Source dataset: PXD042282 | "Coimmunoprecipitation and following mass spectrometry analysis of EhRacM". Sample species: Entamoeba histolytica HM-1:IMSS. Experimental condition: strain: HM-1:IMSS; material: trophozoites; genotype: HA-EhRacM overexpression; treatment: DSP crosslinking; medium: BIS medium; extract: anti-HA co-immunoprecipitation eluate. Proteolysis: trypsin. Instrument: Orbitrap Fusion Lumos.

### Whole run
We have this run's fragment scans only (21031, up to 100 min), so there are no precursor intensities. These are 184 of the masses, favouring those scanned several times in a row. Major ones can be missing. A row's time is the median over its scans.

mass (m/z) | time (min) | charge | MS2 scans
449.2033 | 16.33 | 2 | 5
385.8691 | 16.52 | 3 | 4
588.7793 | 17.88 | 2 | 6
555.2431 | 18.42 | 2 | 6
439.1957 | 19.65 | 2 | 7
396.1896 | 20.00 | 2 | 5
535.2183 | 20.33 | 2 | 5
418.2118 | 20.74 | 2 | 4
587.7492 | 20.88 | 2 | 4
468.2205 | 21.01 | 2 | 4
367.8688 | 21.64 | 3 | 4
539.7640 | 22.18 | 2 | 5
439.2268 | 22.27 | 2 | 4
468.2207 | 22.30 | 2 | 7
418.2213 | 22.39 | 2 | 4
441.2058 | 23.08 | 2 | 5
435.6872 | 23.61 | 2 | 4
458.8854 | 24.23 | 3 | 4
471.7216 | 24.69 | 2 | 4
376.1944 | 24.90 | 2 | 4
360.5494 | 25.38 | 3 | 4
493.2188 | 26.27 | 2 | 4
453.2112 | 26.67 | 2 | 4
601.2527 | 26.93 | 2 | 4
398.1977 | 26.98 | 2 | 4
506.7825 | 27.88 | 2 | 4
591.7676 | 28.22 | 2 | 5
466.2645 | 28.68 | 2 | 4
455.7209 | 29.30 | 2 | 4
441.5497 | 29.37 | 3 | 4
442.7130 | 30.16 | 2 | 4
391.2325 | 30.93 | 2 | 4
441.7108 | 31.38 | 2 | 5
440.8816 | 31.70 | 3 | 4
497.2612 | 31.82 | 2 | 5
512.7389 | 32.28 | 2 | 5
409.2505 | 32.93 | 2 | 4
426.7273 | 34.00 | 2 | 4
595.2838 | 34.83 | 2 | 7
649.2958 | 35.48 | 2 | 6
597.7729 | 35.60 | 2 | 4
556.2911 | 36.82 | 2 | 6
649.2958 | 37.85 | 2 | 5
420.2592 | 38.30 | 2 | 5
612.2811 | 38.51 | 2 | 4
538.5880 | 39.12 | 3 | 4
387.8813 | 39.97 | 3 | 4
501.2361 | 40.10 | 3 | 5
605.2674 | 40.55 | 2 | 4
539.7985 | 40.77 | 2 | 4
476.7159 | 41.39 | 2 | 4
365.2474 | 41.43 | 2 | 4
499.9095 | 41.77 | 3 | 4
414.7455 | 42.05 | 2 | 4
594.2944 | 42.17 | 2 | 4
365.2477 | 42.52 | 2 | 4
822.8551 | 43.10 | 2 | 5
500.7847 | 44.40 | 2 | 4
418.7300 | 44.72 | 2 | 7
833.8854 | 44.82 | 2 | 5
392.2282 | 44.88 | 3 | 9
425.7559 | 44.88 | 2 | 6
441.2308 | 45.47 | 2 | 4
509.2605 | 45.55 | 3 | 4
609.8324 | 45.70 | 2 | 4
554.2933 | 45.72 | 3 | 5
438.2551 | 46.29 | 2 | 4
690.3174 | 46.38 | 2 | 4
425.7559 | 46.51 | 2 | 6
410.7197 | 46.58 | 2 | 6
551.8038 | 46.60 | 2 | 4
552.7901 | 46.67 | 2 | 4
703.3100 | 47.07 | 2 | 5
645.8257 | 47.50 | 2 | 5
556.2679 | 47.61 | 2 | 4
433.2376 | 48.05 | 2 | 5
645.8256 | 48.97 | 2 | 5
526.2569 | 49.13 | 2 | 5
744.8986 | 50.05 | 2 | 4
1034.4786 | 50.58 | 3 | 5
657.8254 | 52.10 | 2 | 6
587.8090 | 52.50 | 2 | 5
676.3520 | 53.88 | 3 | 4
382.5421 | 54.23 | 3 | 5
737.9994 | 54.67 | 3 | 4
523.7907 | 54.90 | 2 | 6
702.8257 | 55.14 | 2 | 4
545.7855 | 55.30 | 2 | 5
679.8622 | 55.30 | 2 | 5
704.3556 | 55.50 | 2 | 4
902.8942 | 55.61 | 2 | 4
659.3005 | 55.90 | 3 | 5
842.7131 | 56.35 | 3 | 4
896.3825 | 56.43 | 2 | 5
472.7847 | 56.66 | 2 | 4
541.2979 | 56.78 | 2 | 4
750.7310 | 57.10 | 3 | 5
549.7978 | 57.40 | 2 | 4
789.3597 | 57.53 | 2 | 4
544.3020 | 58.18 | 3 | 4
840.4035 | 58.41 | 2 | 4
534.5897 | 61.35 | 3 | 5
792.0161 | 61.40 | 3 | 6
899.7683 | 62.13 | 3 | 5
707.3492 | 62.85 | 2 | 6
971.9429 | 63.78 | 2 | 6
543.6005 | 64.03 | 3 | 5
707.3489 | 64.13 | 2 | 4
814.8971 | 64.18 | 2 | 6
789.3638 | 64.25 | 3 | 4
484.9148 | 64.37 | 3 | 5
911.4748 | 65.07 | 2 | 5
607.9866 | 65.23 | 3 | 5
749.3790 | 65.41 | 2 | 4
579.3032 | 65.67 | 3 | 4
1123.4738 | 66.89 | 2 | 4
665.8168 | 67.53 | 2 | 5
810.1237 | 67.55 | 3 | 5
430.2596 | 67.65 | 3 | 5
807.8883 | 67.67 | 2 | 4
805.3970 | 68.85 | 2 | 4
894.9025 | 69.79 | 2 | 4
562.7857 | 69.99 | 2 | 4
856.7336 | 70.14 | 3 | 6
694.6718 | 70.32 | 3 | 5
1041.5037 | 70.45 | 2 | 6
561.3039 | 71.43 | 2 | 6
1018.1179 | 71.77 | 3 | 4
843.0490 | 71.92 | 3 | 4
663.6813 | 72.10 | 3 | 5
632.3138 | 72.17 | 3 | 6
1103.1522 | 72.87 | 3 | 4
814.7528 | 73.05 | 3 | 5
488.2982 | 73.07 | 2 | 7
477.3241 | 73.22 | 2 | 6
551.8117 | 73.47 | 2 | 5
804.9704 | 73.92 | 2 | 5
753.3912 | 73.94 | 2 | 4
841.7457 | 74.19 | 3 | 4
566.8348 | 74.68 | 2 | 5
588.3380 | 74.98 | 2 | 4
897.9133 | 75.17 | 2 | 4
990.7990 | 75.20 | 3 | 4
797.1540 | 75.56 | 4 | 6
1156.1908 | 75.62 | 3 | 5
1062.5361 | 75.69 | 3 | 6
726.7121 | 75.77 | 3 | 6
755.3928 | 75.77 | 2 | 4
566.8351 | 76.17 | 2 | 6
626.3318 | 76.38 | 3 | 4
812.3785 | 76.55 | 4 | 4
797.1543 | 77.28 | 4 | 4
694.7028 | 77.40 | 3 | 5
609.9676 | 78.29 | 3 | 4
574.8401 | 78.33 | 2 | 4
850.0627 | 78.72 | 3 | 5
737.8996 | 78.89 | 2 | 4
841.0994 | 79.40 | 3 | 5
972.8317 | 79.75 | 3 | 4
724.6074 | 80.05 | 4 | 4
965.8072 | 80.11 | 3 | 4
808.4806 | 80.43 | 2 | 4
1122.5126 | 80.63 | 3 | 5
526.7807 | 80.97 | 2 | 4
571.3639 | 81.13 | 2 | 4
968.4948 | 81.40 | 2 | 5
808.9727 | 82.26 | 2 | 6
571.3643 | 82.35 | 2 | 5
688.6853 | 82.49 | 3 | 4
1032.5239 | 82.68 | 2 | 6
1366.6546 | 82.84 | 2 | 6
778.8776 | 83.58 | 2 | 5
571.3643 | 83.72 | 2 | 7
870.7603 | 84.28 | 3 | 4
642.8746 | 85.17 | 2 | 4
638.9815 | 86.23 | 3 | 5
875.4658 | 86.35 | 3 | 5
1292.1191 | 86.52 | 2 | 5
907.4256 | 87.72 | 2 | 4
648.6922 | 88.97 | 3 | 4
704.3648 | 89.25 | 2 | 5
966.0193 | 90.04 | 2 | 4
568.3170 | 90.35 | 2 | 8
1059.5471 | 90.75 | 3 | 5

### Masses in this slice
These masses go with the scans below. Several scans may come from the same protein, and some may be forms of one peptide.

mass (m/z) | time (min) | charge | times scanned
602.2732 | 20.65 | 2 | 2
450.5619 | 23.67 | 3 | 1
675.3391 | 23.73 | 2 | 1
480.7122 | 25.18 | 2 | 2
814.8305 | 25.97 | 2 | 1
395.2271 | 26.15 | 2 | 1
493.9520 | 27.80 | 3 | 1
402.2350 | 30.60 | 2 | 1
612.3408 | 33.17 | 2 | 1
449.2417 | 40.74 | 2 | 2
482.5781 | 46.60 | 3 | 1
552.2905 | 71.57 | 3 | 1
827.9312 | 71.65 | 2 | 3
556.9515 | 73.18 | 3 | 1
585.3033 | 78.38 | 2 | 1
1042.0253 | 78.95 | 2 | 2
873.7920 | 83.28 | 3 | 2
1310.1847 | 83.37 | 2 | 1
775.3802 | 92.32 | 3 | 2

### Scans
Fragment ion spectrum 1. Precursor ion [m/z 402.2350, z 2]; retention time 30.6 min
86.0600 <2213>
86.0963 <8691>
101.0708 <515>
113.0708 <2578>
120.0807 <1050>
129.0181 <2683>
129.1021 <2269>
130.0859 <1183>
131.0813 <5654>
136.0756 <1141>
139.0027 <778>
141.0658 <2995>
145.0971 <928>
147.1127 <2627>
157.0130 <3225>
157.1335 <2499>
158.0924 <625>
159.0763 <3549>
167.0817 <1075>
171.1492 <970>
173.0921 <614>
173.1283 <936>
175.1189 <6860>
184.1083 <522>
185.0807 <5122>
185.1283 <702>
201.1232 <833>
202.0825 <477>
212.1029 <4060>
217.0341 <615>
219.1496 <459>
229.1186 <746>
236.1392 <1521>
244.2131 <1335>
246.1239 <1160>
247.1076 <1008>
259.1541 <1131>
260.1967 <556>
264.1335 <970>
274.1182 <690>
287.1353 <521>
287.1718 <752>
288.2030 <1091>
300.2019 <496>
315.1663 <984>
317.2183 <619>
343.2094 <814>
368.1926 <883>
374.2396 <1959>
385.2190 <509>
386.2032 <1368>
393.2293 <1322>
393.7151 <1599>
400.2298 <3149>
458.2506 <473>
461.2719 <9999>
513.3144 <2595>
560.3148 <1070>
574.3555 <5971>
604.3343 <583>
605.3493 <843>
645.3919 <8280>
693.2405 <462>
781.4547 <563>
Matched peaks:
147.1127  y1 +K
260.1967  y2 +L
317.2183  y3 +G
374.2396  y4 +G
461.2719  y5 +S
574.3555  y6 +I
645.3919  y7 +A
159.0763  b2 +GT
129.1021  y1-H2O
130.0859  y1-NH3
141.0658  b2-H2O
212.1029  b3-H2O
131.0813  a2
393.2293  precursor-H2O²⁺
145.0971  int TA-CO
157.1335  int AI-CO
173.0921  int TA
173.1283  int IS-CO
185.1283  int AI
201.1232  int IS
202.0825  int SGG
315.1663  int ISGG
86.0963  Imm-L/I
Top hit: GTAISGGLK
Assignment confidence: 0.99

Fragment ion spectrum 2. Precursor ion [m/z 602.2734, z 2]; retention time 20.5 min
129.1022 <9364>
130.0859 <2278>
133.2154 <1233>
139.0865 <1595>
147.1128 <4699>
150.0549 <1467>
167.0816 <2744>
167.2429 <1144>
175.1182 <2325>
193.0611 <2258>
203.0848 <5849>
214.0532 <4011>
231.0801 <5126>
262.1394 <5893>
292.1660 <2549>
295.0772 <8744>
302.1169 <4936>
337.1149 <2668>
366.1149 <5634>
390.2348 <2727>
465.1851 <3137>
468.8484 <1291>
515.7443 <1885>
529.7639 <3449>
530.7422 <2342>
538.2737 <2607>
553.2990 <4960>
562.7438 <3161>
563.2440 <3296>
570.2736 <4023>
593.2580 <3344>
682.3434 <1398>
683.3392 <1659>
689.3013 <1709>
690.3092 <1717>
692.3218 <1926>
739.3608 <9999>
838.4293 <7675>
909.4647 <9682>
Matched peaks:
147.1128  y1 +K
262.1394  y2 +D
390.2348  y3 +K
553.2990  y4 +Y
682.3434  y5 +E
739.3608  y6 +G
838.4293  y7 +V
909.4647  y8 +A
295.0772  b2 +M[Oxidation]M[Oxidation]
366.1149  b3 +A
465.1851  b4 +V
129.1022  y1-H2O
130.0859  y1-NH3
231.0801  b2-CH4SO
302.1169  b3-CH4SO
570.2736  precursor-CH4SO²⁺
292.1660  int YK
Top hit: M[Oxidation]M[Oxidation]AVGEYKDK
Assignment confidence: 0.99

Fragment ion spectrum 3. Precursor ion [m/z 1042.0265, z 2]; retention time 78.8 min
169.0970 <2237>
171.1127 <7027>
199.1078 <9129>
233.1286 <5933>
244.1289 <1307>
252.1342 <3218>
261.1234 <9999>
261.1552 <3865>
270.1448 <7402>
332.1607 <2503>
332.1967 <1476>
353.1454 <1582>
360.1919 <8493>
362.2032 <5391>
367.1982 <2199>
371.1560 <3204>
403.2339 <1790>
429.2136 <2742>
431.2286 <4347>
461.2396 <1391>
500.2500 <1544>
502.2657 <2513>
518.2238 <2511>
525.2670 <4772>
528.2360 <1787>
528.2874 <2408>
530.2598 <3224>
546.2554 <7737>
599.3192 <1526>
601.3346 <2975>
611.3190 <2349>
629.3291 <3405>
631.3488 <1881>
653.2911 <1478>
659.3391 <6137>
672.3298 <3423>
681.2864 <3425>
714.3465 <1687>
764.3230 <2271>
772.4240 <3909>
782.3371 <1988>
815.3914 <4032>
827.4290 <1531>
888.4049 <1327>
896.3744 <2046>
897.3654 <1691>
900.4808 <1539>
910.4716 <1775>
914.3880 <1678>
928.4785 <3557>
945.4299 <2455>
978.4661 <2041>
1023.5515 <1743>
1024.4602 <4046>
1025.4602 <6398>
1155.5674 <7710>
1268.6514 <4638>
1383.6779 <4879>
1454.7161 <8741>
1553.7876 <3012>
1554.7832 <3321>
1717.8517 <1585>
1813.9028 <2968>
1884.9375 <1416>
Matched peaks:
261.1552  y2 +NK
362.2032  y3 +T
525.2670  y4 +Y
672.3298  y5 +F
888.4049  y7 +SE
945.4299  y8 +G
1155.5674  y10 +IP
1268.6514  y11 +L
1383.6779  y12 +D
1454.7161  y13 +A
1553.7876  y14 +V
1813.9028  y16 +PY
1884.9375  y17 +A
199.1078  b2 +TP
270.1448  b3 +A
367.1982  b4 +P
530.2598  b5 +Y
629.3291  b6 +V
815.3914  b8 +AD
928.4785  b9 +L
244.1289  y2-NH3
1025.4602  y9-NH3
252.1342  b3-H2O
611.3190  b6-H2O
910.4716  b9-H2O
1023.5515  b10-H2O
171.1127  a2
502.2657  a5
601.3346  a6
900.4808  a9
169.0970  int PA
233.1286  int PY-CO
261.1234  int PY
332.1607  int APY
360.1919  int PYV
371.1560  int PGSE
429.2136  int PAPY
431.2286  int APYV
518.2238  int PGSEF
546.2554  int PYVAD
599.3192  int PAPYVA
659.3391  int PYVADL
681.2864  int PGSEFY
1554.7832  y14 iso1
Top hit: TPAPYVADLIPGSEFYTNK
Assignment confidence: 0.99

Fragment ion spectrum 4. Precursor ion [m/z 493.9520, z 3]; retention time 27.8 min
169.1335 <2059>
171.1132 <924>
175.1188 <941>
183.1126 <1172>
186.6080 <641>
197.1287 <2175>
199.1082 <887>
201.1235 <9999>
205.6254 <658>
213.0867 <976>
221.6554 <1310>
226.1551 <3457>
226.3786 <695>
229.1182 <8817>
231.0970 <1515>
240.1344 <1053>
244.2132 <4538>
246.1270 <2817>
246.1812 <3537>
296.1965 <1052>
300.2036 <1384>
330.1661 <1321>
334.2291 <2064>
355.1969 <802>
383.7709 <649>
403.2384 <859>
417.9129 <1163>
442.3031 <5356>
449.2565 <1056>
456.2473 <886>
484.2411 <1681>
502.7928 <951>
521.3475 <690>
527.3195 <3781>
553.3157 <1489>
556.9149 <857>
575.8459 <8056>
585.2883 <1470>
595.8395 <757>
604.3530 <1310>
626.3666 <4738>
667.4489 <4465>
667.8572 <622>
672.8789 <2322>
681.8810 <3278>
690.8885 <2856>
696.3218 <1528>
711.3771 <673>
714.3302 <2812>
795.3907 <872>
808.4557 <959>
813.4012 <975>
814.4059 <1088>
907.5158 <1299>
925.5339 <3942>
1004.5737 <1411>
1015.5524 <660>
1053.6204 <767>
Matched peaks:
246.1812  y2 +VK
442.3031  y4 +PV
221.6554  y4²⁺
667.4489  y6 +PK
334.2291  y6²⁺
925.5339  y8 +EE
1053.6204  y9 +K
527.3195  y9²⁺
575.8459  y10²⁺ +P
626.3666  y11²⁺ +T
417.9129  y11³⁺
690.8885  y12²⁺ +E
229.1182  b2 +VE
330.1661  b3 +T
813.4012  b7
907.5158  y8-H2O
681.8810  y12-H2O²⁺
795.3907  b7-H2O
201.1235  a2
169.1335  int PV-CO
171.1132  int TP-CO
197.1287  int PV
199.1082  int TP
213.0867  int ET-H2O
226.1551  int PK
231.0970  int ET
296.1965  int PVV
355.1969  int PKE
456.2473  int ETPK
484.2411  int PKEE
521.3475  int PKPVV
Top hit: VETPKEEPKPVVK
Assignment confidence: 0.99

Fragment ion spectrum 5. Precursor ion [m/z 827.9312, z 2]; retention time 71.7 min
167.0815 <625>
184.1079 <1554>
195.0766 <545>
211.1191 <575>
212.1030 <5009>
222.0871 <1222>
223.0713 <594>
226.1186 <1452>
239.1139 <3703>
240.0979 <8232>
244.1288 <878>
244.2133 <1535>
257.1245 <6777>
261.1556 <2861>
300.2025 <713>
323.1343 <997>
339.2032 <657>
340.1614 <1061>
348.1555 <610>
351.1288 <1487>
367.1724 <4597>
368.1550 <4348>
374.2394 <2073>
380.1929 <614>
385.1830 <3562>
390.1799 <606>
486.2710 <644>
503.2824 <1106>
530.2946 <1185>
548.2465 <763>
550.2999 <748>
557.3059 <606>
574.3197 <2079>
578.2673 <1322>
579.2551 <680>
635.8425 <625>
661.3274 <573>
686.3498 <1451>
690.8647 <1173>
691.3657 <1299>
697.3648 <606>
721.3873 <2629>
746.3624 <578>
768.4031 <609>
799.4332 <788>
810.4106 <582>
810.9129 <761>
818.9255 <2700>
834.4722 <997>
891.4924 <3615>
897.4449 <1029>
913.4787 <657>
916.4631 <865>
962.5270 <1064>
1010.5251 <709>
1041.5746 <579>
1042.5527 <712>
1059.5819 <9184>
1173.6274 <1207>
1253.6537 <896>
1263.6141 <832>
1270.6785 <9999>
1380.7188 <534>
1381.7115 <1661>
Matched peaks:
261.1556  y2 +NK
374.2394  y3 +L
503.2824  y4 +E
574.3197  y5 +A
721.3873  y6 +F
834.4722  y7 +L
891.4924  y8 +G
962.5270  y9 +A
1059.5819  y10 +P
530.2946  y10²⁺
1173.6274  y11 +N
1270.6785  y12 +P
635.8425  y12²⁺
257.1245  b2 +QQ
385.1830  b3 +Q
244.1288  y2-NH3
1041.5746  y10-H2O
1042.5527  y10-NH3
1253.6537  y12-NH3
1380.7188  y13-H2O
1381.7115  y13-NH3
690.8647  y13-H2O²⁺
691.3657  y13-NH3²⁺
239.1139  b2-H2O
240.0979  b2-NH3
367.1724  b3-H2O
368.1550  b3-NH3
578.2673  b5-H2O
579.2551  b5-NH3
746.3624  b7-H2O
916.4631  b9-H2O
1263.6141  b12-H2O
818.9255  precursor-H2O²⁺
184.1079  int PN-CO
212.1030  int PN
226.1186  int QP
339.2032  int PAGL
340.1614  int QPN
348.1555  int FAE
380.1929  int PNPA
486.2710  int PAGLF
550.2999  int PNPAGL
557.3059  int PAGLFA
Top hit: QQQPNPAGLFAELNK
Assignment confidence: 0.99

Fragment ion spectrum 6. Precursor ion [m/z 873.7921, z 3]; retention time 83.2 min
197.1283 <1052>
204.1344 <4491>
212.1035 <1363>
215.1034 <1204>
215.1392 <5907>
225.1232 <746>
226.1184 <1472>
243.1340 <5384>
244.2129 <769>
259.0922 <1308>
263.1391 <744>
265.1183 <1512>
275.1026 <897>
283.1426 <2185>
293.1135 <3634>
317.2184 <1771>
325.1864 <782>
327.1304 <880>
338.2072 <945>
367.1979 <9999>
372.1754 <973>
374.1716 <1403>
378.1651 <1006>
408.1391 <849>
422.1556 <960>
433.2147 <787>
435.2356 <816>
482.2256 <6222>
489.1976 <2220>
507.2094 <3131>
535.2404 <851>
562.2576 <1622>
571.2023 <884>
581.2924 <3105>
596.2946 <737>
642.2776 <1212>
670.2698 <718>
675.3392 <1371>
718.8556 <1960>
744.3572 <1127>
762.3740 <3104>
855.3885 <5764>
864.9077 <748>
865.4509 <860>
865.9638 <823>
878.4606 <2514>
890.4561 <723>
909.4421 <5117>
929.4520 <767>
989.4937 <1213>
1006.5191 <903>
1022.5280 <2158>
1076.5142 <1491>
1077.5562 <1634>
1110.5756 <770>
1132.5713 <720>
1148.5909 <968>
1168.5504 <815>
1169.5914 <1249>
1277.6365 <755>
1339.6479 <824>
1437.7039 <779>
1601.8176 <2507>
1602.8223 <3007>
Matched peaks:
204.1344  y2 +GK
317.2184  y3 +L
878.4606  y8
1006.5191  y9 +Q
1077.5562  y10 +A
1148.5909  y11 +A
1277.6365  y12 +E
1601.8176  y15 +PQV
865.4509  y16²⁺ +K
1132.5713  y20²⁺
243.1340  b2 +EL
890.4561  b7
989.4937  y9-NH3
225.1232  b2-H2O
338.2072  b3-H2O
596.2946  b5-H2O
215.1392  a2
325.1864  int PQV
372.1754  int IEE
422.1556  int EEY
535.2404  int IEEY
1602.8223  y15 iso1
Top hit: ELIEEYLKPQVEAAQGFDEILGK
Assignment confidence: 0.99

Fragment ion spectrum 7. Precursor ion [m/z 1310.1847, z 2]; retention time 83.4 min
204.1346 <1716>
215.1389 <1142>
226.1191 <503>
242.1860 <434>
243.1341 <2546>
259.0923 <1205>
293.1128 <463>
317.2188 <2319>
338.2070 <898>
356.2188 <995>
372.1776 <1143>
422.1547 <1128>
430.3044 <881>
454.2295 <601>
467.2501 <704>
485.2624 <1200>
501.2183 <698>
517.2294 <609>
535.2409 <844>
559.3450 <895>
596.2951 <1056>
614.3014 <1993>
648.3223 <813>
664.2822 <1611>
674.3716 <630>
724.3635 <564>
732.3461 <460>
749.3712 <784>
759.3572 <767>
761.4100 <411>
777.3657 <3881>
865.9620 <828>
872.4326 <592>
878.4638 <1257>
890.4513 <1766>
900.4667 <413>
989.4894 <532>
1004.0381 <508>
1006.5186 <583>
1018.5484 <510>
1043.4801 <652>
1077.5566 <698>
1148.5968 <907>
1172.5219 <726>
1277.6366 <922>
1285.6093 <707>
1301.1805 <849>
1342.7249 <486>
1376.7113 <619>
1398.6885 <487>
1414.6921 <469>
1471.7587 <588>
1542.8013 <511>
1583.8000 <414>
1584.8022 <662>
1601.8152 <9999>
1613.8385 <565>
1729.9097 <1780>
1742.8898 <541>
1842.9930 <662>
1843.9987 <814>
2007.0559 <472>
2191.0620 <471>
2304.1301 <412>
The same neutral mass as scan 6, at another charge and at about the same time. The peaks in common include scan 6's y2, y3, y8, y9, y10, y11, y12 and y15.
Matched peaks:
204.1346  y2 +GK
317.2188  y3 +L
430.3044  y4 +I
559.3450  y5 +E
674.3716  y6 +D
878.4638  y8 +GF
1006.5186  y9 +Q
1077.5566  y10 +A
1148.5968  y11 +A
1277.6366  y12 +E
1376.7113  y13 +V
1601.8152  y15 +PQ
1729.9097  y16 +K
1842.9930  y17 +L
243.1341  b2 +EL
356.2188  b3 +I
485.2624  b4 +E
614.3014  b5 +E
777.3657  b6 +Y
890.4513  b7 +L
1018.5484  b8 +K
1342.7249  b11 +PQV
1471.7587  b12 +E
1542.8013  b13 +A
1613.8385  b14 +A
989.4894  y9-NH3
1583.8000  y15-H2O
1584.8022  y15-NH3
338.2070  b3-H2O
467.2501  b4-H2O
596.2951  b5-H2O
759.3572  b6-H2O
872.4326  b7-H2O
215.1389  a2
749.3712  a6
1301.1805  precursor-H2O²⁺
226.1191  int PQ
242.1860  int LK
259.0923  int EE
293.1128  int EY
372.1776  int IEE
422.1547  int EEY
454.2295  int PQVE
535.2409  int IEEY
1843.9987  y17 iso1
Top hit: ELIEEYLKPQVEAAQGFDEILGK
Assignment confidence: 0.99

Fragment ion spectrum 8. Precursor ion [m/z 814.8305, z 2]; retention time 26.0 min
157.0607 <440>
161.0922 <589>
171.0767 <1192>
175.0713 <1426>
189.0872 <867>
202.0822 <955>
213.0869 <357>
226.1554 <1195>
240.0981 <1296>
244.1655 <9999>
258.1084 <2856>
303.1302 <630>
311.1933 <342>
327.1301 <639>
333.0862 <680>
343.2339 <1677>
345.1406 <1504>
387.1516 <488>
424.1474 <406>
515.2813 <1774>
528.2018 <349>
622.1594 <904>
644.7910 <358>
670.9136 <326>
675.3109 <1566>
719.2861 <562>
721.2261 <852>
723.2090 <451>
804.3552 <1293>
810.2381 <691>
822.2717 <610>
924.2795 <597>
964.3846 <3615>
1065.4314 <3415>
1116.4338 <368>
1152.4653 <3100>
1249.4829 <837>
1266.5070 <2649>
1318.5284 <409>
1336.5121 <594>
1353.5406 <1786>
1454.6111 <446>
Matched peaks:
244.1655  y2 +PK
343.2339  y3 +V
515.2813  y5 +GD
675.3109  y6 +C[Carbamidomethyl]
804.3552  y7 +E
964.3846  y8 +C[Carbamidomethyl]
1065.4314  y9 +T
1152.4653  y10 +S
1266.5070  y11 +N
1353.5406  y12 +S
175.0713  b2 +SS
226.1554  y2-H2O
1249.4829  y11-NH3
1336.5121  y12-NH3
719.2861  y13-NH3²⁺
157.0607  b2-H2O
258.1084  b3-H2O
345.1406  b4-H2O
161.0922  int ST-CO
171.0767  int ST-H2O
189.0872  int ST
202.0822  int SN
303.1302  int TSN
333.0862  int C[Carbamidomethyl]GD
Top hit: SSTSNSTC[Carbamidomethyl]EC[Carbamidomethyl]GDVPK
Assignment confidence: 0.99

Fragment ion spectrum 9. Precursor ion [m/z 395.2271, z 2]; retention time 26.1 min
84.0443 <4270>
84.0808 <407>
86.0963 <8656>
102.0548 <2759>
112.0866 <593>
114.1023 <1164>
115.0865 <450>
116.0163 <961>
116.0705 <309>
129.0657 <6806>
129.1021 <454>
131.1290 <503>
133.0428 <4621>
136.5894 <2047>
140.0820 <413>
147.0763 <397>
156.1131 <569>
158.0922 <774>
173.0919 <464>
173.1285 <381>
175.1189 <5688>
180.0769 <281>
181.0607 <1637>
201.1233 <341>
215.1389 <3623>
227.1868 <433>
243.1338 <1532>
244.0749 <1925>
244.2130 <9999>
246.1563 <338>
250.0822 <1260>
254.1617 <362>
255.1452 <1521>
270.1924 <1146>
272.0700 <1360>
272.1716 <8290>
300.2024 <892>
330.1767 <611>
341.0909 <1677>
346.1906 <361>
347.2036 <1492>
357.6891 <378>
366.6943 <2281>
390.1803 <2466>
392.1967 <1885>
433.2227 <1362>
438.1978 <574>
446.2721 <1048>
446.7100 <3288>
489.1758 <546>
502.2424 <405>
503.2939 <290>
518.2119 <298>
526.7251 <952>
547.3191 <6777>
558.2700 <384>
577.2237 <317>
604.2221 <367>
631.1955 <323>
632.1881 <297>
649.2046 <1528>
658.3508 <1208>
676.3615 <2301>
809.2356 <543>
Matched peaks:
175.1189  y1 +R
246.1563  y2 +A
347.2036  y3 +T
446.2721  y4 +V
547.3191  y5 +T
676.3615  y6 +E
243.1338  b2 +LE
158.0922  y1-NH3
330.1767  y3-NH3
658.3508  y6-H2O
215.1389  a2
84.0443  Imm-E-H2O
86.0963  Imm-L/I
102.0548  Imm-E
112.0866  Imm-R-NH3
Top hit: LETVTAR
Assignment confidence: 0.99

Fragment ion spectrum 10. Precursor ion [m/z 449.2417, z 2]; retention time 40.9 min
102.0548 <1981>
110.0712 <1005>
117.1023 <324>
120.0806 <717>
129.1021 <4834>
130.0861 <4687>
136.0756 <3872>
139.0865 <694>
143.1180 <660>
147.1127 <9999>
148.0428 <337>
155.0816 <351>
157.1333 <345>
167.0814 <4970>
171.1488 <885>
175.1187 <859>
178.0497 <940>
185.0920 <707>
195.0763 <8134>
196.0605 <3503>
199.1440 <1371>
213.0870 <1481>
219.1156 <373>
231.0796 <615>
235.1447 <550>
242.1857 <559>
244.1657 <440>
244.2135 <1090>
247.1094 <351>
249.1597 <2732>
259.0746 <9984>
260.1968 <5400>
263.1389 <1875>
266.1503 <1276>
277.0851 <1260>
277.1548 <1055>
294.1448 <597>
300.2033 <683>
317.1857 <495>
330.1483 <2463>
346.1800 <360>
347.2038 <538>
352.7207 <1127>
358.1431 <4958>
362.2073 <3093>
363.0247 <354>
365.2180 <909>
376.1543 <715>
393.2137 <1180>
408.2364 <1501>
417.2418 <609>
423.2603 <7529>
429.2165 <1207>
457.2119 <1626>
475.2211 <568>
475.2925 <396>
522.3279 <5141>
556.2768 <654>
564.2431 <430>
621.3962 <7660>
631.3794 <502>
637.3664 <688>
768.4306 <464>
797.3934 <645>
Matched peaks:
147.1127  y1 +K
260.1968  y2 +I
423.2603  y3 +Y
522.3279  y4 +V
621.3962  y5 +V
768.4306  y6 +M[Oxidation]
277.0851  b2 +EM[Oxidation]
376.1543  b3 +V
475.2211  b4 +V
129.1021  y1-H2O
130.0861  y1-NH3
242.1857  y2-H2O
213.0870  b2-CH4SO
259.0746  b2-H2O
358.1431  b3-H2O
457.2119  b4-H2O
102.0548  a1
417.2418  precursor-CH4SO²⁺
171.1488  int VV-CO
199.1440  int VV
219.1156  int M[Oxidation]V-CO
235.1447  int VY-CO
247.1094  int M[Oxidation]V
249.1597  int YI-CO
263.1389  int VY
277.1548  int YI
346.1800  int M[Oxidation]VV
362.2073  int VVY
475.2925  int VVYI
136.0756  Imm-Y
Top hit: EM[Oxidation]VVYIK
Assignment confidence: 0.99

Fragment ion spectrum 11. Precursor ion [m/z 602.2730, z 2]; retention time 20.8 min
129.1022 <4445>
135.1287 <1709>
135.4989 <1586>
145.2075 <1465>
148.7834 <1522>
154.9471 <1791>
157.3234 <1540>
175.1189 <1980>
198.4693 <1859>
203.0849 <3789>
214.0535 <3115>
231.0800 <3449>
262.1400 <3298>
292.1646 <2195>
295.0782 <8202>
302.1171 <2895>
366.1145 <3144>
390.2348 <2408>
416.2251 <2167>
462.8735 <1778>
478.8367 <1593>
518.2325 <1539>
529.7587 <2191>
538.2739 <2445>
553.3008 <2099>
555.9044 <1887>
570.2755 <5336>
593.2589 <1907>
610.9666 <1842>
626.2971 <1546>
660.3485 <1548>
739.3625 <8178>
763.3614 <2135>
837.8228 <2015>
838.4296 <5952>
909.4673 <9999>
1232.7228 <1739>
The same precursor as scan 2 and at about the same time. The peaks in common include that scan's b2, b3, y2, y3, y4, y6, y7 and y8.
Matched peaks:
262.1400  y2 +DK
390.2348  y3 +K
553.3008  y4 +Y
739.3625  y6 +GE
838.4296  y7 +V
909.4673  y8 +A
295.0782  b2 +M[Oxidation]M[Oxidation]
366.1145  b3 +A
129.1022  y1-H2O
231.0800  b2-CH4SO
302.1171  b3-CH4SO
570.2755  precursor-CH4SO²⁺
292.1646  int YK
Top hit: M[Oxidation]M[Oxidation]AVGEYKDK
Assignment confidence: 0.99

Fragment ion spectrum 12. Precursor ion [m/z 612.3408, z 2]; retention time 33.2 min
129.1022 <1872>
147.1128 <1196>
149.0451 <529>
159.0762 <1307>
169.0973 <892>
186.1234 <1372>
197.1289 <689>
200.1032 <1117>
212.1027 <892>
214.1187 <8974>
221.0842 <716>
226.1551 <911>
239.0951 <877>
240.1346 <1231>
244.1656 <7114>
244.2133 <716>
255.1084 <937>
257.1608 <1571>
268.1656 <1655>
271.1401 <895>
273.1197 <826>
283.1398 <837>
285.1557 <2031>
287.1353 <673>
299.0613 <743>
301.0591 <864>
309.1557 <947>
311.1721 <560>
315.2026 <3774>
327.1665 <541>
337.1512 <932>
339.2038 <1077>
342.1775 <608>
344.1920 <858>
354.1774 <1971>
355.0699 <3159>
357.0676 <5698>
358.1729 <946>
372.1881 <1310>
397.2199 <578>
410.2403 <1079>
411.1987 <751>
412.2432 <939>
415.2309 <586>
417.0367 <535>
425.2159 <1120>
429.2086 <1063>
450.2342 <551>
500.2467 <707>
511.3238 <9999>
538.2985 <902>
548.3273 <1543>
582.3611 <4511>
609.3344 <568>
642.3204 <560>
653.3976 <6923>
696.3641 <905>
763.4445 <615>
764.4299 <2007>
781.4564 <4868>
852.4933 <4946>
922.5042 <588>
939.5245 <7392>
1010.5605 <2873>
Matched peaks:
147.1128  y1 +K
244.1656  y2 +P
315.2026  y3 +A
511.3238  y5 +PV
582.3611  y6 +A
653.3976  y7 +A
781.4564  y8 +Q
852.4933  y9 +A
939.5245  y10 +S
1010.5605  y11 +A
214.1187  b3 +GGV
285.1557  b4 +A
372.1881  b5 +S
642.3204  b8 +AQA
129.1022  y1-H2O
226.1551  y2-H2O
764.4299  y8-NH3
922.5042  y10-NH3
354.1774  b5-H2O
425.2159  b6-H2O
186.1234  a3
257.1608  a4
344.1920  a5
159.0762  int AS
169.0973  int AP
197.1289  int PV
200.1032  int AQ
240.1346  int AAP
268.1656  int APV
271.1401  int AQA
287.1353  int SAQ
339.2038  int AAPV
342.1775  int AQAA
358.1729  int ASAQ
Top hit: GGVASAQAAPVAPK
Assignment confidence: 0.99

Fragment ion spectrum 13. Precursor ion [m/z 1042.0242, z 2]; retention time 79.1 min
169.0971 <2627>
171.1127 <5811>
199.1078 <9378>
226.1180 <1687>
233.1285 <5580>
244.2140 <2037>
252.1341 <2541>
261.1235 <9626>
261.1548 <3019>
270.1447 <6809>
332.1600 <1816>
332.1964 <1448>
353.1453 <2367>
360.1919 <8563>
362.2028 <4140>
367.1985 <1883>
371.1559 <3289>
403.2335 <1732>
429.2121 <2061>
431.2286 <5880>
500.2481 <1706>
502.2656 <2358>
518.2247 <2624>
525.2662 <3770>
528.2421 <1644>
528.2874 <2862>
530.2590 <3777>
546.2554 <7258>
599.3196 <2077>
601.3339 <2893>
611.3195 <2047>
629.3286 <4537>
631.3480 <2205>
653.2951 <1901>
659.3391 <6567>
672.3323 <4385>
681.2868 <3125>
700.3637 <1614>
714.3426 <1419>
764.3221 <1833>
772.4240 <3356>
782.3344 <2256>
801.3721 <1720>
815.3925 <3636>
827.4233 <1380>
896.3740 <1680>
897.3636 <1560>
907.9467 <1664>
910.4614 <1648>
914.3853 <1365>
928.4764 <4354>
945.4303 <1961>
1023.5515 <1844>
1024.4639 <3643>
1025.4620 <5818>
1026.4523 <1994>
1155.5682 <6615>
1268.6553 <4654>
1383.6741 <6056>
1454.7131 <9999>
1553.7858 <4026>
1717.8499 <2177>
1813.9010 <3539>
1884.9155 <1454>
The same precursor as scan 3 and at about the same time. Recurring here: that scan's y8, y10, y11, y12, y13, y14, y16 and y17.
Matched peaks:
261.1548  y2 +NK
362.2028  y3 +T
525.2662  y4 +Y
672.3323  y5 +F
801.3721  y6 +E
945.4303  y8 +GS
1155.5682  y10 +IP
1268.6553  y11 +L
1383.6741  y12 +D
1454.7131  y13 +A
1553.7858  y14 +V
1813.9010  y16 +PY
1884.9155  y17 +A
199.1078  b2 +TP
270.1447  b3 +A
367.1985  b4 +P
530.2590  b5 +Y
629.3286  b6 +V
700.3637  b7 +A
815.3925  b8 +D
928.4764  b9 +L
1024.4639  y9-H2O
1025.4620  y9-NH3
252.1341  b3-H2O
611.3195  b6-H2O
910.4614  b9-H2O
1023.5515  b10-H2O
171.1127  a2
502.2656  a5
601.3339  a6
169.0971  int PA
233.1285  int PY-CO
261.1235  int PY
332.1600  int APY
360.1919  int PYV
371.1559  int PGSE
429.2121  int PAPY
431.2286  int APYV
518.2247  int PGSEF
546.2554  int PYVAD
599.3196  int PAPYVA
659.3391  int PYVADL
681.2868  int PGSEFY
Top hit: TPAPYVADLIPGSEFYTNK
Assignment confidence: 0.99

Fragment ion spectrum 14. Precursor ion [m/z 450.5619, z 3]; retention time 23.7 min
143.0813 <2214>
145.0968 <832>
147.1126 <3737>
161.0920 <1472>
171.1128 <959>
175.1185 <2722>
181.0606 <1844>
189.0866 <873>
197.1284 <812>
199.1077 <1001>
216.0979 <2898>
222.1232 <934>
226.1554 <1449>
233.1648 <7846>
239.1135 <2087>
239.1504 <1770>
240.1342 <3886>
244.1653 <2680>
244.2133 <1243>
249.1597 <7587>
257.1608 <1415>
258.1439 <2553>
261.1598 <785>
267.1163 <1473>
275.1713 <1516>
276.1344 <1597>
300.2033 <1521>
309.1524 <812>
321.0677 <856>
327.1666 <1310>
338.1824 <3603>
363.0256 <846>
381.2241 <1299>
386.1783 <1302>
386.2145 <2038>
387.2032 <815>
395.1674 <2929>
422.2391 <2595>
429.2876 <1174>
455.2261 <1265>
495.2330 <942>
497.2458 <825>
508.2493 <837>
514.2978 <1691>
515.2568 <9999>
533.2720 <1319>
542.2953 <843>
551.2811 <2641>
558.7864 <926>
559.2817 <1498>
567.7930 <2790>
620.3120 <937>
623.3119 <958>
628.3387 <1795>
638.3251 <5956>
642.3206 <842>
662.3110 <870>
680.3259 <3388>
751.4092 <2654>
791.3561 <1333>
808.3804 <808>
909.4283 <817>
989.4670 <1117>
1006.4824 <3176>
Matched peaks:
147.1126  y1 +K
275.1713  y2 +Q
422.2391  y3 +F
551.2811  y4 +E
680.3259  y5 +E
808.3804  y6 +Q
909.4283  y7 +T
1006.4824  y8 +P
567.7930  y9²⁺ +K
216.0979  b2 +SQ
542.2953  b5 +KPT
257.1608  y2-H2O
258.1439  y2-NH3
533.2720  y4-H2O
662.3110  y5-H2O
791.3561  y6-NH3
495.2330  y8-NH3²⁺
558.7864  y9-H2O²⁺
559.2817  y9-NH3²⁺
623.3119  y10-NH3²⁺
327.1666  b3-NH3
514.2978  a5
Top hit: SQKPTQEEFQK
Assignment confidence: 0.99

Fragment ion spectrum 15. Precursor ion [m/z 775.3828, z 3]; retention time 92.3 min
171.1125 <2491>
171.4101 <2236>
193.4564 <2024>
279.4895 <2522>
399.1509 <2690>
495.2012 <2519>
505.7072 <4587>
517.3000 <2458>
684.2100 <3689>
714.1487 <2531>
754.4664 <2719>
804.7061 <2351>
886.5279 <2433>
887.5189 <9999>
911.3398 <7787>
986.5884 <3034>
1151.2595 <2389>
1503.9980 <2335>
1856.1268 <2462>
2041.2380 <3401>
Matched peaks:
517.3000  y5
887.5189  y9
986.5884  y10 +V
684.2100  b5
911.3398  b7 +LN
171.1125  int VA
Top hit: C[Carbamidomethyl]M[Oxidation]NDFLNVAEQVSGLIEVAAK
Assignment confidence: 0.90

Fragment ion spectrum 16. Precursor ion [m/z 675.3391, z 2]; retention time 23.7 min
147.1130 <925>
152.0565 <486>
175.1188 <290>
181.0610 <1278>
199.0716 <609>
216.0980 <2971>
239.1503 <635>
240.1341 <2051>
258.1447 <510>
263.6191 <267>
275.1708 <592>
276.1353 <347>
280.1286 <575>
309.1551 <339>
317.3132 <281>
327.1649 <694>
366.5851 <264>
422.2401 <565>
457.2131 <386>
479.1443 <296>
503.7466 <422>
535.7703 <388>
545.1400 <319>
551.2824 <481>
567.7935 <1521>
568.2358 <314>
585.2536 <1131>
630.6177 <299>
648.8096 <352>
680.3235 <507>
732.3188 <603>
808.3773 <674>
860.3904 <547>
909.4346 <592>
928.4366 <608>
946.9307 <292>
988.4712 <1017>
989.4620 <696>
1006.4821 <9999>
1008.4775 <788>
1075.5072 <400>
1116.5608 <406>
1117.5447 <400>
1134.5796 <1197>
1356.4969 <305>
Same neutral mass as scan 14, in a different charge state and at about the same time. Shared peaks include scan 14's y2, y3, y4, y5, y6, y7, y8 and y9²⁺.
Matched peaks:
147.1130  y1 +K
275.1708  y2 +Q
422.2401  y3 +F
551.2824  y4 +E
680.3235  y5 +E
808.3773  y6 +Q
909.4346  y7 +T
1006.4821  y8 +P
503.7466  y8²⁺
1134.5796  y9 +K
567.7935  y9²⁺
216.0980  b2 +SQ
928.4366  b8
1075.5072  b9 +F
258.1447  y2-NH3
988.4712  y8-H2O
989.4620  y8-NH3
1116.5608  y9-H2O
1117.5447  y9-NH3
199.0716  b2-NH3
327.1649  b3-NH3
276.1353  int FQ
585.2536  int PTQEE
732.3188  int PTQEEF
Top hit: SQKPTQEEFQK
Assignment confidence: 0.99

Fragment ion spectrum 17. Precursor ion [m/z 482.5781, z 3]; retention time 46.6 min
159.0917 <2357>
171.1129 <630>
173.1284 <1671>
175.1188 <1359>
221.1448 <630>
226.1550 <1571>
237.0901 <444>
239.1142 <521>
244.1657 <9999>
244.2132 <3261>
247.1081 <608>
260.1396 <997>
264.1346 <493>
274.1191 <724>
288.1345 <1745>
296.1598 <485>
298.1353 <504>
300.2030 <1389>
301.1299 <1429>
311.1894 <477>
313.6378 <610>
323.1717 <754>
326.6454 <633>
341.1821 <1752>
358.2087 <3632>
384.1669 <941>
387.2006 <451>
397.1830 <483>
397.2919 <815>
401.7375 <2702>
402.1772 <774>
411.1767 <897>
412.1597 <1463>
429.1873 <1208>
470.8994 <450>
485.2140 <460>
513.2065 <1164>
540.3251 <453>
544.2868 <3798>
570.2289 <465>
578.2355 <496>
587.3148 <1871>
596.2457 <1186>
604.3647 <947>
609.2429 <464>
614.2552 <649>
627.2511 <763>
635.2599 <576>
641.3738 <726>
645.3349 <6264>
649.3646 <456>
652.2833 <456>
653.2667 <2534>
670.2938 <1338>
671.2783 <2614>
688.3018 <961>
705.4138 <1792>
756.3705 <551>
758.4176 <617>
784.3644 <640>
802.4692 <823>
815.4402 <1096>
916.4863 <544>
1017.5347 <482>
Matched peaks:
244.1657  y2 +PK
358.2087  y3 +N
544.2868  y4 +W
645.3349  y5 +T
323.1717  y5²⁺
758.4176  y6 +L
815.4402  y7 +G
916.4863  y8 +T
1017.5347  y9 +T
429.1873  b3 +QYH
688.3018  b6 +TTG
226.1550  y2-H2O
341.1821  y3-NH3
274.1191  b2-H2O
411.1767  b3-H2O
412.1597  b3-NH3
513.2065  b4-NH3
614.2552  b5-NH3
670.2938  b6-H2O
671.2783  b6-NH3
784.3644  b7-NH3
264.1346  a2
171.1129  int GL
239.1142  int HT
260.1396  int TW-CO
288.1345  int TW
301.1299  int YH
384.1669  int YHT-H2O
397.1830  int HTTG
402.1772  int YHT
159.0917  Imm-W
Top hit: QYHTTGLTWNPK
Assignment confidence: 0.99

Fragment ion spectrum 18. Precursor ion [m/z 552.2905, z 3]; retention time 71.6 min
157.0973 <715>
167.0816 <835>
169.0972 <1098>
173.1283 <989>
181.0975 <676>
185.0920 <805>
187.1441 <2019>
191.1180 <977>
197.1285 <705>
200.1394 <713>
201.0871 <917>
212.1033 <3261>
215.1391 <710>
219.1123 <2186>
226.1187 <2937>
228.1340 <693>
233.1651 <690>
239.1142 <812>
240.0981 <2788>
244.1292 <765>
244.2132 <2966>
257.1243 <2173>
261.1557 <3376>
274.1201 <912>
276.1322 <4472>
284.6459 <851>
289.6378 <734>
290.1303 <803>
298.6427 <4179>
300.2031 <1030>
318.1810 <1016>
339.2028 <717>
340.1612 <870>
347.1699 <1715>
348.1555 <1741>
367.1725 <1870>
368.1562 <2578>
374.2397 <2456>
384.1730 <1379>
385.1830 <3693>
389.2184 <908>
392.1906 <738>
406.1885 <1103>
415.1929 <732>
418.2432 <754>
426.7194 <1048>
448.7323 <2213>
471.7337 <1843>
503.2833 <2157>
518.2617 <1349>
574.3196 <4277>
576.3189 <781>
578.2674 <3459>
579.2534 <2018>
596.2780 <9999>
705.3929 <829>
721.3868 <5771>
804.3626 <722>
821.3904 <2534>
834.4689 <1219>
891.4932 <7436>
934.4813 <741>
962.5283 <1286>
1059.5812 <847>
Same neutral mass as scan 5, at another charge and at about the same time. The peaks in common include that scan's y3, y4, y5, y6, y7, y8, y9 and y10.
Matched peaks:
261.1557  y2 +NK
374.2397  y3 +L
503.2833  y4 +E
574.3196  y5 +A
721.3868  y6 +F
834.4689  y7 +L
891.4932  y8 +G
962.5283  y9 +A
1059.5812  y10 +P
257.1243  b2 +QQ
385.1830  b3 +Q
596.2780  b5 +PN
821.3904  b8 +PAG
934.4813  b9 +L
244.1292  y2-NH3
239.1142  b2-H2O
240.0981  b2-NH3
367.1725  b3-H2O
368.1562  b3-NH3
578.2674  b5-H2O
579.2534  b5-NH3
804.3626  b8-NH3
169.0972  int PA
191.1180  int FA-CO
200.1394  int LN-CO
201.0871  int AE
212.1033  int PN
219.1123  int FA
226.1187  int QP
228.1340  int LN
318.1810  int GLF
339.2028  int PAGL
340.1612  int QPN
348.1555  int FAE
389.2184  int AGLF
Top hit: QQQPNPAGLFAELNK
Assignment confidence: 0.99

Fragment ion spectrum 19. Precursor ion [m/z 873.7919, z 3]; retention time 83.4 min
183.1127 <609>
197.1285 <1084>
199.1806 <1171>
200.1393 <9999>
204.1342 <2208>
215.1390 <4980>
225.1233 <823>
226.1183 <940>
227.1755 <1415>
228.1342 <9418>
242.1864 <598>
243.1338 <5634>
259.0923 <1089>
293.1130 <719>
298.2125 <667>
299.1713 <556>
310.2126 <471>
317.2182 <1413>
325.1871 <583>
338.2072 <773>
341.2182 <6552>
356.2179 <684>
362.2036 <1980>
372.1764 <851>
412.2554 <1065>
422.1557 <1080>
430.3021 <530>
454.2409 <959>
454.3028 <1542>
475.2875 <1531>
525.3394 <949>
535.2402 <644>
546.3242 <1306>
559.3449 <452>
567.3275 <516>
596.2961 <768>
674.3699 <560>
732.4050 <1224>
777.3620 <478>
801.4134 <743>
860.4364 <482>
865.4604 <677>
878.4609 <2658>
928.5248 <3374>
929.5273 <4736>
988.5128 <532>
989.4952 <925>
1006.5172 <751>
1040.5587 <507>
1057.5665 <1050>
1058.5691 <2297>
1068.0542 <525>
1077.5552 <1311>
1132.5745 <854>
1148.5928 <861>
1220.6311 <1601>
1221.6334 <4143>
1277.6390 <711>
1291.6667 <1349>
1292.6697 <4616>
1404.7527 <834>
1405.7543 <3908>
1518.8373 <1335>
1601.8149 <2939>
The same precursor as scan 6 and at about the same time. Shared peaks include that scan's y8, y9, y10, y11, y12, y15, y16²⁺ and y20²⁺.
Matched peaks:
204.1342  y2 +GK
317.2182  y3 +L
430.3021  y4 +I
559.3449  y5 +E
674.3699  y6 +D
878.4609  y8 +GF
1006.5172  y9 +Q
1077.5552  y10 +A
1148.5928  y11 +A
1277.6390  y12 +E
1601.8149  y15 +PQV
801.4134  y15²⁺
865.4604  y16²⁺ +K
1068.0542  y19²⁺ +EYL
1132.5745  y20²⁺ +E
243.1338  b2 +EL
356.2179  b3 +I
777.3620  b6 +EEY
988.5128  y9-H2O
989.4952  y9-NH3
225.1233  b2-H2O
338.2072  b3-H2O
596.2961  b5-H2O
215.1390  a2
325.1871  int PQV
372.1764  int IEE
422.1557  int EEY
535.2402  int IEEY
Top hit: ELIEEYLKPQVEAAQGFDEILGK
Assignment confidence: 0.99
Another precursor seems to contribute: NIILAYEPVWAIGTGK, charge 2, m/z 872.99; its peaks: b2 228.1342, b3 341.2182, y4 362.2036, b4 454.3028, y5 475.2875, b5 525.3394, y6 546.3242, y7 732.4050, y9 928.5248, y10 1057.5665, y11 1220.6311, y12 1291.6667, y13 1404.7527

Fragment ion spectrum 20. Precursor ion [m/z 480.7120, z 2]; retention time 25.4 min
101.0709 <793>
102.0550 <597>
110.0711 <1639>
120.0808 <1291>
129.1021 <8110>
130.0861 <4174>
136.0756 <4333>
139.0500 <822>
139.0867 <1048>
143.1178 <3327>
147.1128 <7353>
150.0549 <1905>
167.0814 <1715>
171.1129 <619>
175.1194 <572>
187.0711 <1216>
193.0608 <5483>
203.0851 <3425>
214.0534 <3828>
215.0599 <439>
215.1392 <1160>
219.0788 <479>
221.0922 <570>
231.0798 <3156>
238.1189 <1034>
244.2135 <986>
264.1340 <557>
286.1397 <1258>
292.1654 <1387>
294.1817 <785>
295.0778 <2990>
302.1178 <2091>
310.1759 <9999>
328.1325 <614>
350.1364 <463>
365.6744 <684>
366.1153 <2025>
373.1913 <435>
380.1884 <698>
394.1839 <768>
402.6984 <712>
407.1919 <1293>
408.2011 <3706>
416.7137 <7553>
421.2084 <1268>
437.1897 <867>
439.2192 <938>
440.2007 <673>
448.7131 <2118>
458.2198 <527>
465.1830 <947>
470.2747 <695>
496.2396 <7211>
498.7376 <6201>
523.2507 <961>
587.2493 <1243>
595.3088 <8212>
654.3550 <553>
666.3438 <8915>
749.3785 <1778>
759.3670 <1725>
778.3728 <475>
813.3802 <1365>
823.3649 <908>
Against scan 11, the neutral mass is about 243.12 Da lighter. The peaks in common include that scan's b2 and b3. Moved by the same mass: that scan's y3 to 147.1128 (y1 here), y4 to 310.1759 (y2 here), y6 to 496.2396 (y4 here), y7 to 595.3088 (y5 here), y8 to 666.3438 (y6 here).
Matched peaks:
147.1128  y1 +K
310.1759  y2 +Y
439.2192  y3 +E
496.2396  y4 +G
595.3088  y5 +V
666.3438  y6 +A
813.3802  y7 +M[Oxidation]
407.1919  y7²⁺
295.0778  b2 +M[Oxidation]M[Oxidation]
366.1153  b3 +A
465.1830  b4 +V
129.1021  y1-H2O
130.0861  y1-NH3
292.1654  y2-H2O
421.2084  y3-H2O
749.3785  y7-CH4SO
231.0798  b2-CH4SO
302.1178  b3-CH4SO
587.2493  b6-CH4SO
437.1897  a4
448.7131  precursor-CH4SO²⁺
143.1178  int AV-CO
171.1129  int AV
187.0711  int GE
219.0788  int M[Oxidation]A
286.1397  int VGE
350.1364  int GEY
102.0550  Imm-E
136.0756  Imm-Y
Top hit: M[Oxidation]M[Oxidation]AVGEYK
Assignment confidence: 0.99

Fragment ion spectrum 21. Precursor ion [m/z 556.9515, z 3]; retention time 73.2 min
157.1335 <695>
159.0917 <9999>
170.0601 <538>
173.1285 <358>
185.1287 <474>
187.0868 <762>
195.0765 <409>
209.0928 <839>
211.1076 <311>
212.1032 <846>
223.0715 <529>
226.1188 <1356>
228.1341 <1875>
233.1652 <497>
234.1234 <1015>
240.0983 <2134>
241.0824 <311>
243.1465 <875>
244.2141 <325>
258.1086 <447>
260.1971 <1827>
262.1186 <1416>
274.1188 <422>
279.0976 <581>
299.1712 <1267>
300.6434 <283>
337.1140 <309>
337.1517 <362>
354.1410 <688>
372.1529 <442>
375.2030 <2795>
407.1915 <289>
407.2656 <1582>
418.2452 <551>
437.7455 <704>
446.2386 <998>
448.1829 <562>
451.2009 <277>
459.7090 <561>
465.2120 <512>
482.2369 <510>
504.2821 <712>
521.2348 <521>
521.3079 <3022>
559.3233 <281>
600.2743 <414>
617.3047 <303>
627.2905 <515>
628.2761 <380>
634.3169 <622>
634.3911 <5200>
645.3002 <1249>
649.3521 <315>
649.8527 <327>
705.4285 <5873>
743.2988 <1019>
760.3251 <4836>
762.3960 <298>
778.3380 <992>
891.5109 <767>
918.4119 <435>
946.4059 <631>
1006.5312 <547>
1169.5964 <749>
Matched peaks:
260.1971  y2 +IK
407.2656  y3 +F
521.3079  y4 +N
634.3911  y5 +L
705.4285  y6 +A
891.5109  y7 +W
1006.5312  y8 +D
1169.5964  y9 +Y
649.3521  y10²⁺ +K
258.1086  b2 +EQ
372.1529  b3 +N
778.3380  b6 +KYD
504.2821  y4-NH3
437.7455  y7-NH3²⁺
240.0983  b2-H2O
241.0824  b2-NH3
354.1410  b3-H2O
482.2369  b4-H2O
645.3002  b5-H2O
760.3251  b6-H2O
946.4059  b7-H2O
157.1335  int AL-CO
185.1287  int AL
228.1341  int LN
234.1234  int NF-CO
243.1465  int NK
262.1186  int NF
279.0976  int YD
299.1712  int ALN
375.2030  int LNF
407.1915  int KYD
446.2386  int ALNF
521.2348  int NKYD
159.0917  Imm-W
649.8527  y10²⁺ iso1
Top hit: EQNKYDWALNFIK
Assignment confidence: 0.99

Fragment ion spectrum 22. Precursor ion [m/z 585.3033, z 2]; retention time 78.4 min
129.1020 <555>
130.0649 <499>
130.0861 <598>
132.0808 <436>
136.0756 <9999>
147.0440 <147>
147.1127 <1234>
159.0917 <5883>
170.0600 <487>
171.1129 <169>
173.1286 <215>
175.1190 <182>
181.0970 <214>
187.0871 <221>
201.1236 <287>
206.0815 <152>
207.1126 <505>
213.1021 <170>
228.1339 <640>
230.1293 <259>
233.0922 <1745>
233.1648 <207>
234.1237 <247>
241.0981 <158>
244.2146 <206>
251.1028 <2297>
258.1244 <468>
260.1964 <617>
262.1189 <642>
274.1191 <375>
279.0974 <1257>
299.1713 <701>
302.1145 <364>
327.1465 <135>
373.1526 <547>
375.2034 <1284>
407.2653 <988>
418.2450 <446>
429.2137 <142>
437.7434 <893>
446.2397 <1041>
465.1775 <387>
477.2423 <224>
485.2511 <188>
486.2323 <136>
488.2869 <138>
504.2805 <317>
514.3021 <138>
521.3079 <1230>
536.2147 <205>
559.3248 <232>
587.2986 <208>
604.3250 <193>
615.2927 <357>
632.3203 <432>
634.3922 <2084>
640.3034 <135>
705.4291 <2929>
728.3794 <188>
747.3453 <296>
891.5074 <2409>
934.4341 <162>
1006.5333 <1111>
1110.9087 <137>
Compared with scan 21, the neutral mass is about 499.24 Da lighter. Shared peaks include scan 21's y2, y3, y4, y5, y6, y7 and y8. Moved by the same mass: scan 21's b6 to 279.0974 (b2 here).
Matched peaks:
147.1127  y1 +K
260.1964  y2 +I
407.2653  y3 +F
521.3079  y4 +N
634.3922  y5 +L
705.4291  y6 +A
891.5074  y7 +W
1006.5333  y8 +D
279.0974  b2 +YD
465.1775  b3 +W
536.2147  b4 +A
129.1020  y1-H2O
130.0861  y1-NH3
504.2805  y4-NH3
437.7434  y7-NH3²⁺
251.1028  a2
228.1339  int LN
230.1293  int WA-CO
234.1237  int NF-CO
258.1244  int WA
262.1189  int NF
274.1191  int DW-CO
299.1713  int ALN
302.1145  int DW
373.1526  int DWA
375.2034  int LNF
446.2397  int ALNF
485.2511  int WALN
486.2323  int DWAL
488.2869  int LNFI
136.0756  Imm-Y
159.0917  Imm-W
Top hit: YDWALNFIK
Assignment confidence: 0.99

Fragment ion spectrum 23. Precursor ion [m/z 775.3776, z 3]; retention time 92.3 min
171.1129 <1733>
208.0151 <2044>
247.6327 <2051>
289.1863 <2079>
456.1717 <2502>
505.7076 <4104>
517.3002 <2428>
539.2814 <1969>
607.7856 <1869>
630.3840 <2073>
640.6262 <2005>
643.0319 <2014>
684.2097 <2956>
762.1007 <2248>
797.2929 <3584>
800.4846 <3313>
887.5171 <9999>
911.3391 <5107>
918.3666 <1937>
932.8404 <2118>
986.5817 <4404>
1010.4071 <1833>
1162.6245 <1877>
Same precursor as scan 15 and at about the same time. Recurring here: that scan's b5, b7, y5, y9 and y10.
Matched peaks:
289.1863  y3 +AAK
517.3002  y5 +EV
630.3840  y6 +I
800.4846  y8 +GL
887.5171  y9 +S
986.5817  y10 +V
684.2097  b5
797.2929  b6 +L
911.3391  b7 +N
1010.4071  b8 +V
171.1129  int VA
Top hit: C[Carbamidomethyl]M[Oxidation]NDFLNVAEQVSGLIEVAAK
Assignment confidence: 0.99

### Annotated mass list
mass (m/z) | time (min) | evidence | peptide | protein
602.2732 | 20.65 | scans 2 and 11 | M[Oxidation]M[Oxidation]AVGEYKDK | Adenylyl cyclase-associated protein (C4M295)
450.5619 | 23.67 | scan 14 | SQKPTQEEFQK | Adenylyl cyclase-associated protein (C4M295)
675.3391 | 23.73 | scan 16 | SQKPTQEEFQK | Adenylyl cyclase-associated protein (C4M295)
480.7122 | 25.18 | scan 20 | M[Oxidation]M[Oxidation]AVGEYK | Adenylyl cyclase-associated protein (C4M295)
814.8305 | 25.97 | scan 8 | SSTSNSTC[Carbamidomethyl]EC[Carbamidomethyl]GDVPK | Adenylyl cyclase-associated protein (C4M295)
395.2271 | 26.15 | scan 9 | LETVTAR | Adenylyl cyclase-associated protein (C4M295)
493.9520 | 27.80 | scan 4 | VETPKEEPKPVVK | Adenylyl cyclase-associated protein (C4M295)
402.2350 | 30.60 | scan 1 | GTAISGGLK | Adenylyl cyclase-associated protein (C4M295)
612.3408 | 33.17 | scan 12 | GGVASAQAAPVAPK | Adenylyl cyclase-associated protein (C4M295)
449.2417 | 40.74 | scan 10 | EM[Oxidation]VVYIK | Adenylyl cyclase-associated protein (C4M295)
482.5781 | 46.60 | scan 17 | QYHTTGLTWNPK | Adenylyl cyclase-associated protein (C4M295)
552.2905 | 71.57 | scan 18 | QQQPNPAGLFAELNK | Adenylyl cyclase-associated protein (C4M295)
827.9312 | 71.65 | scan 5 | QQQPNPAGLFAELNK | Adenylyl cyclase-associated protein (C4M295)
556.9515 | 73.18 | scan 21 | EQNKYDWALNFIK | Adenylyl cyclase-associated protein (C4M295)
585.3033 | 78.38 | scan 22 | YDWALNFIK | Adenylyl cyclase-associated protein (C4M295)
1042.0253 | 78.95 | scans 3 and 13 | TPAPYVADLIPGSEFYTNK | Adenylyl cyclase-associated protein (C4M295)
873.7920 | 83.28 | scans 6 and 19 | ELIEEYLKPQVEAAQGFDEILGK | Adenylyl cyclase-associated protein (C4M295)
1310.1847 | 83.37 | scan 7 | ELIEEYLKPQVEAAQGFDEILGK | Adenylyl cyclase-associated protein (C4M295)
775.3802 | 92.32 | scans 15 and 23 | C[Carbamidomethyl]M[Oxidation]NDFLNVAEQVSGLIEVAAK | Adenylyl cyclase-associated protein (C4M295)

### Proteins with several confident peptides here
- Scans 1, 2, 3, 4, 5, 6, 7, 8, 9, 10, 11, 12, 13, 14, 15, 16, 17, 18, 19, 20, 21, 22 and 23: 16 peptides of Adenylyl cyclase-associated protein (EHI_136150, C4M295). These scans cover residues 18-24, 38-52, 59-113, 122-131, 159-177, 186-198 and 202-271 of its 478 residues.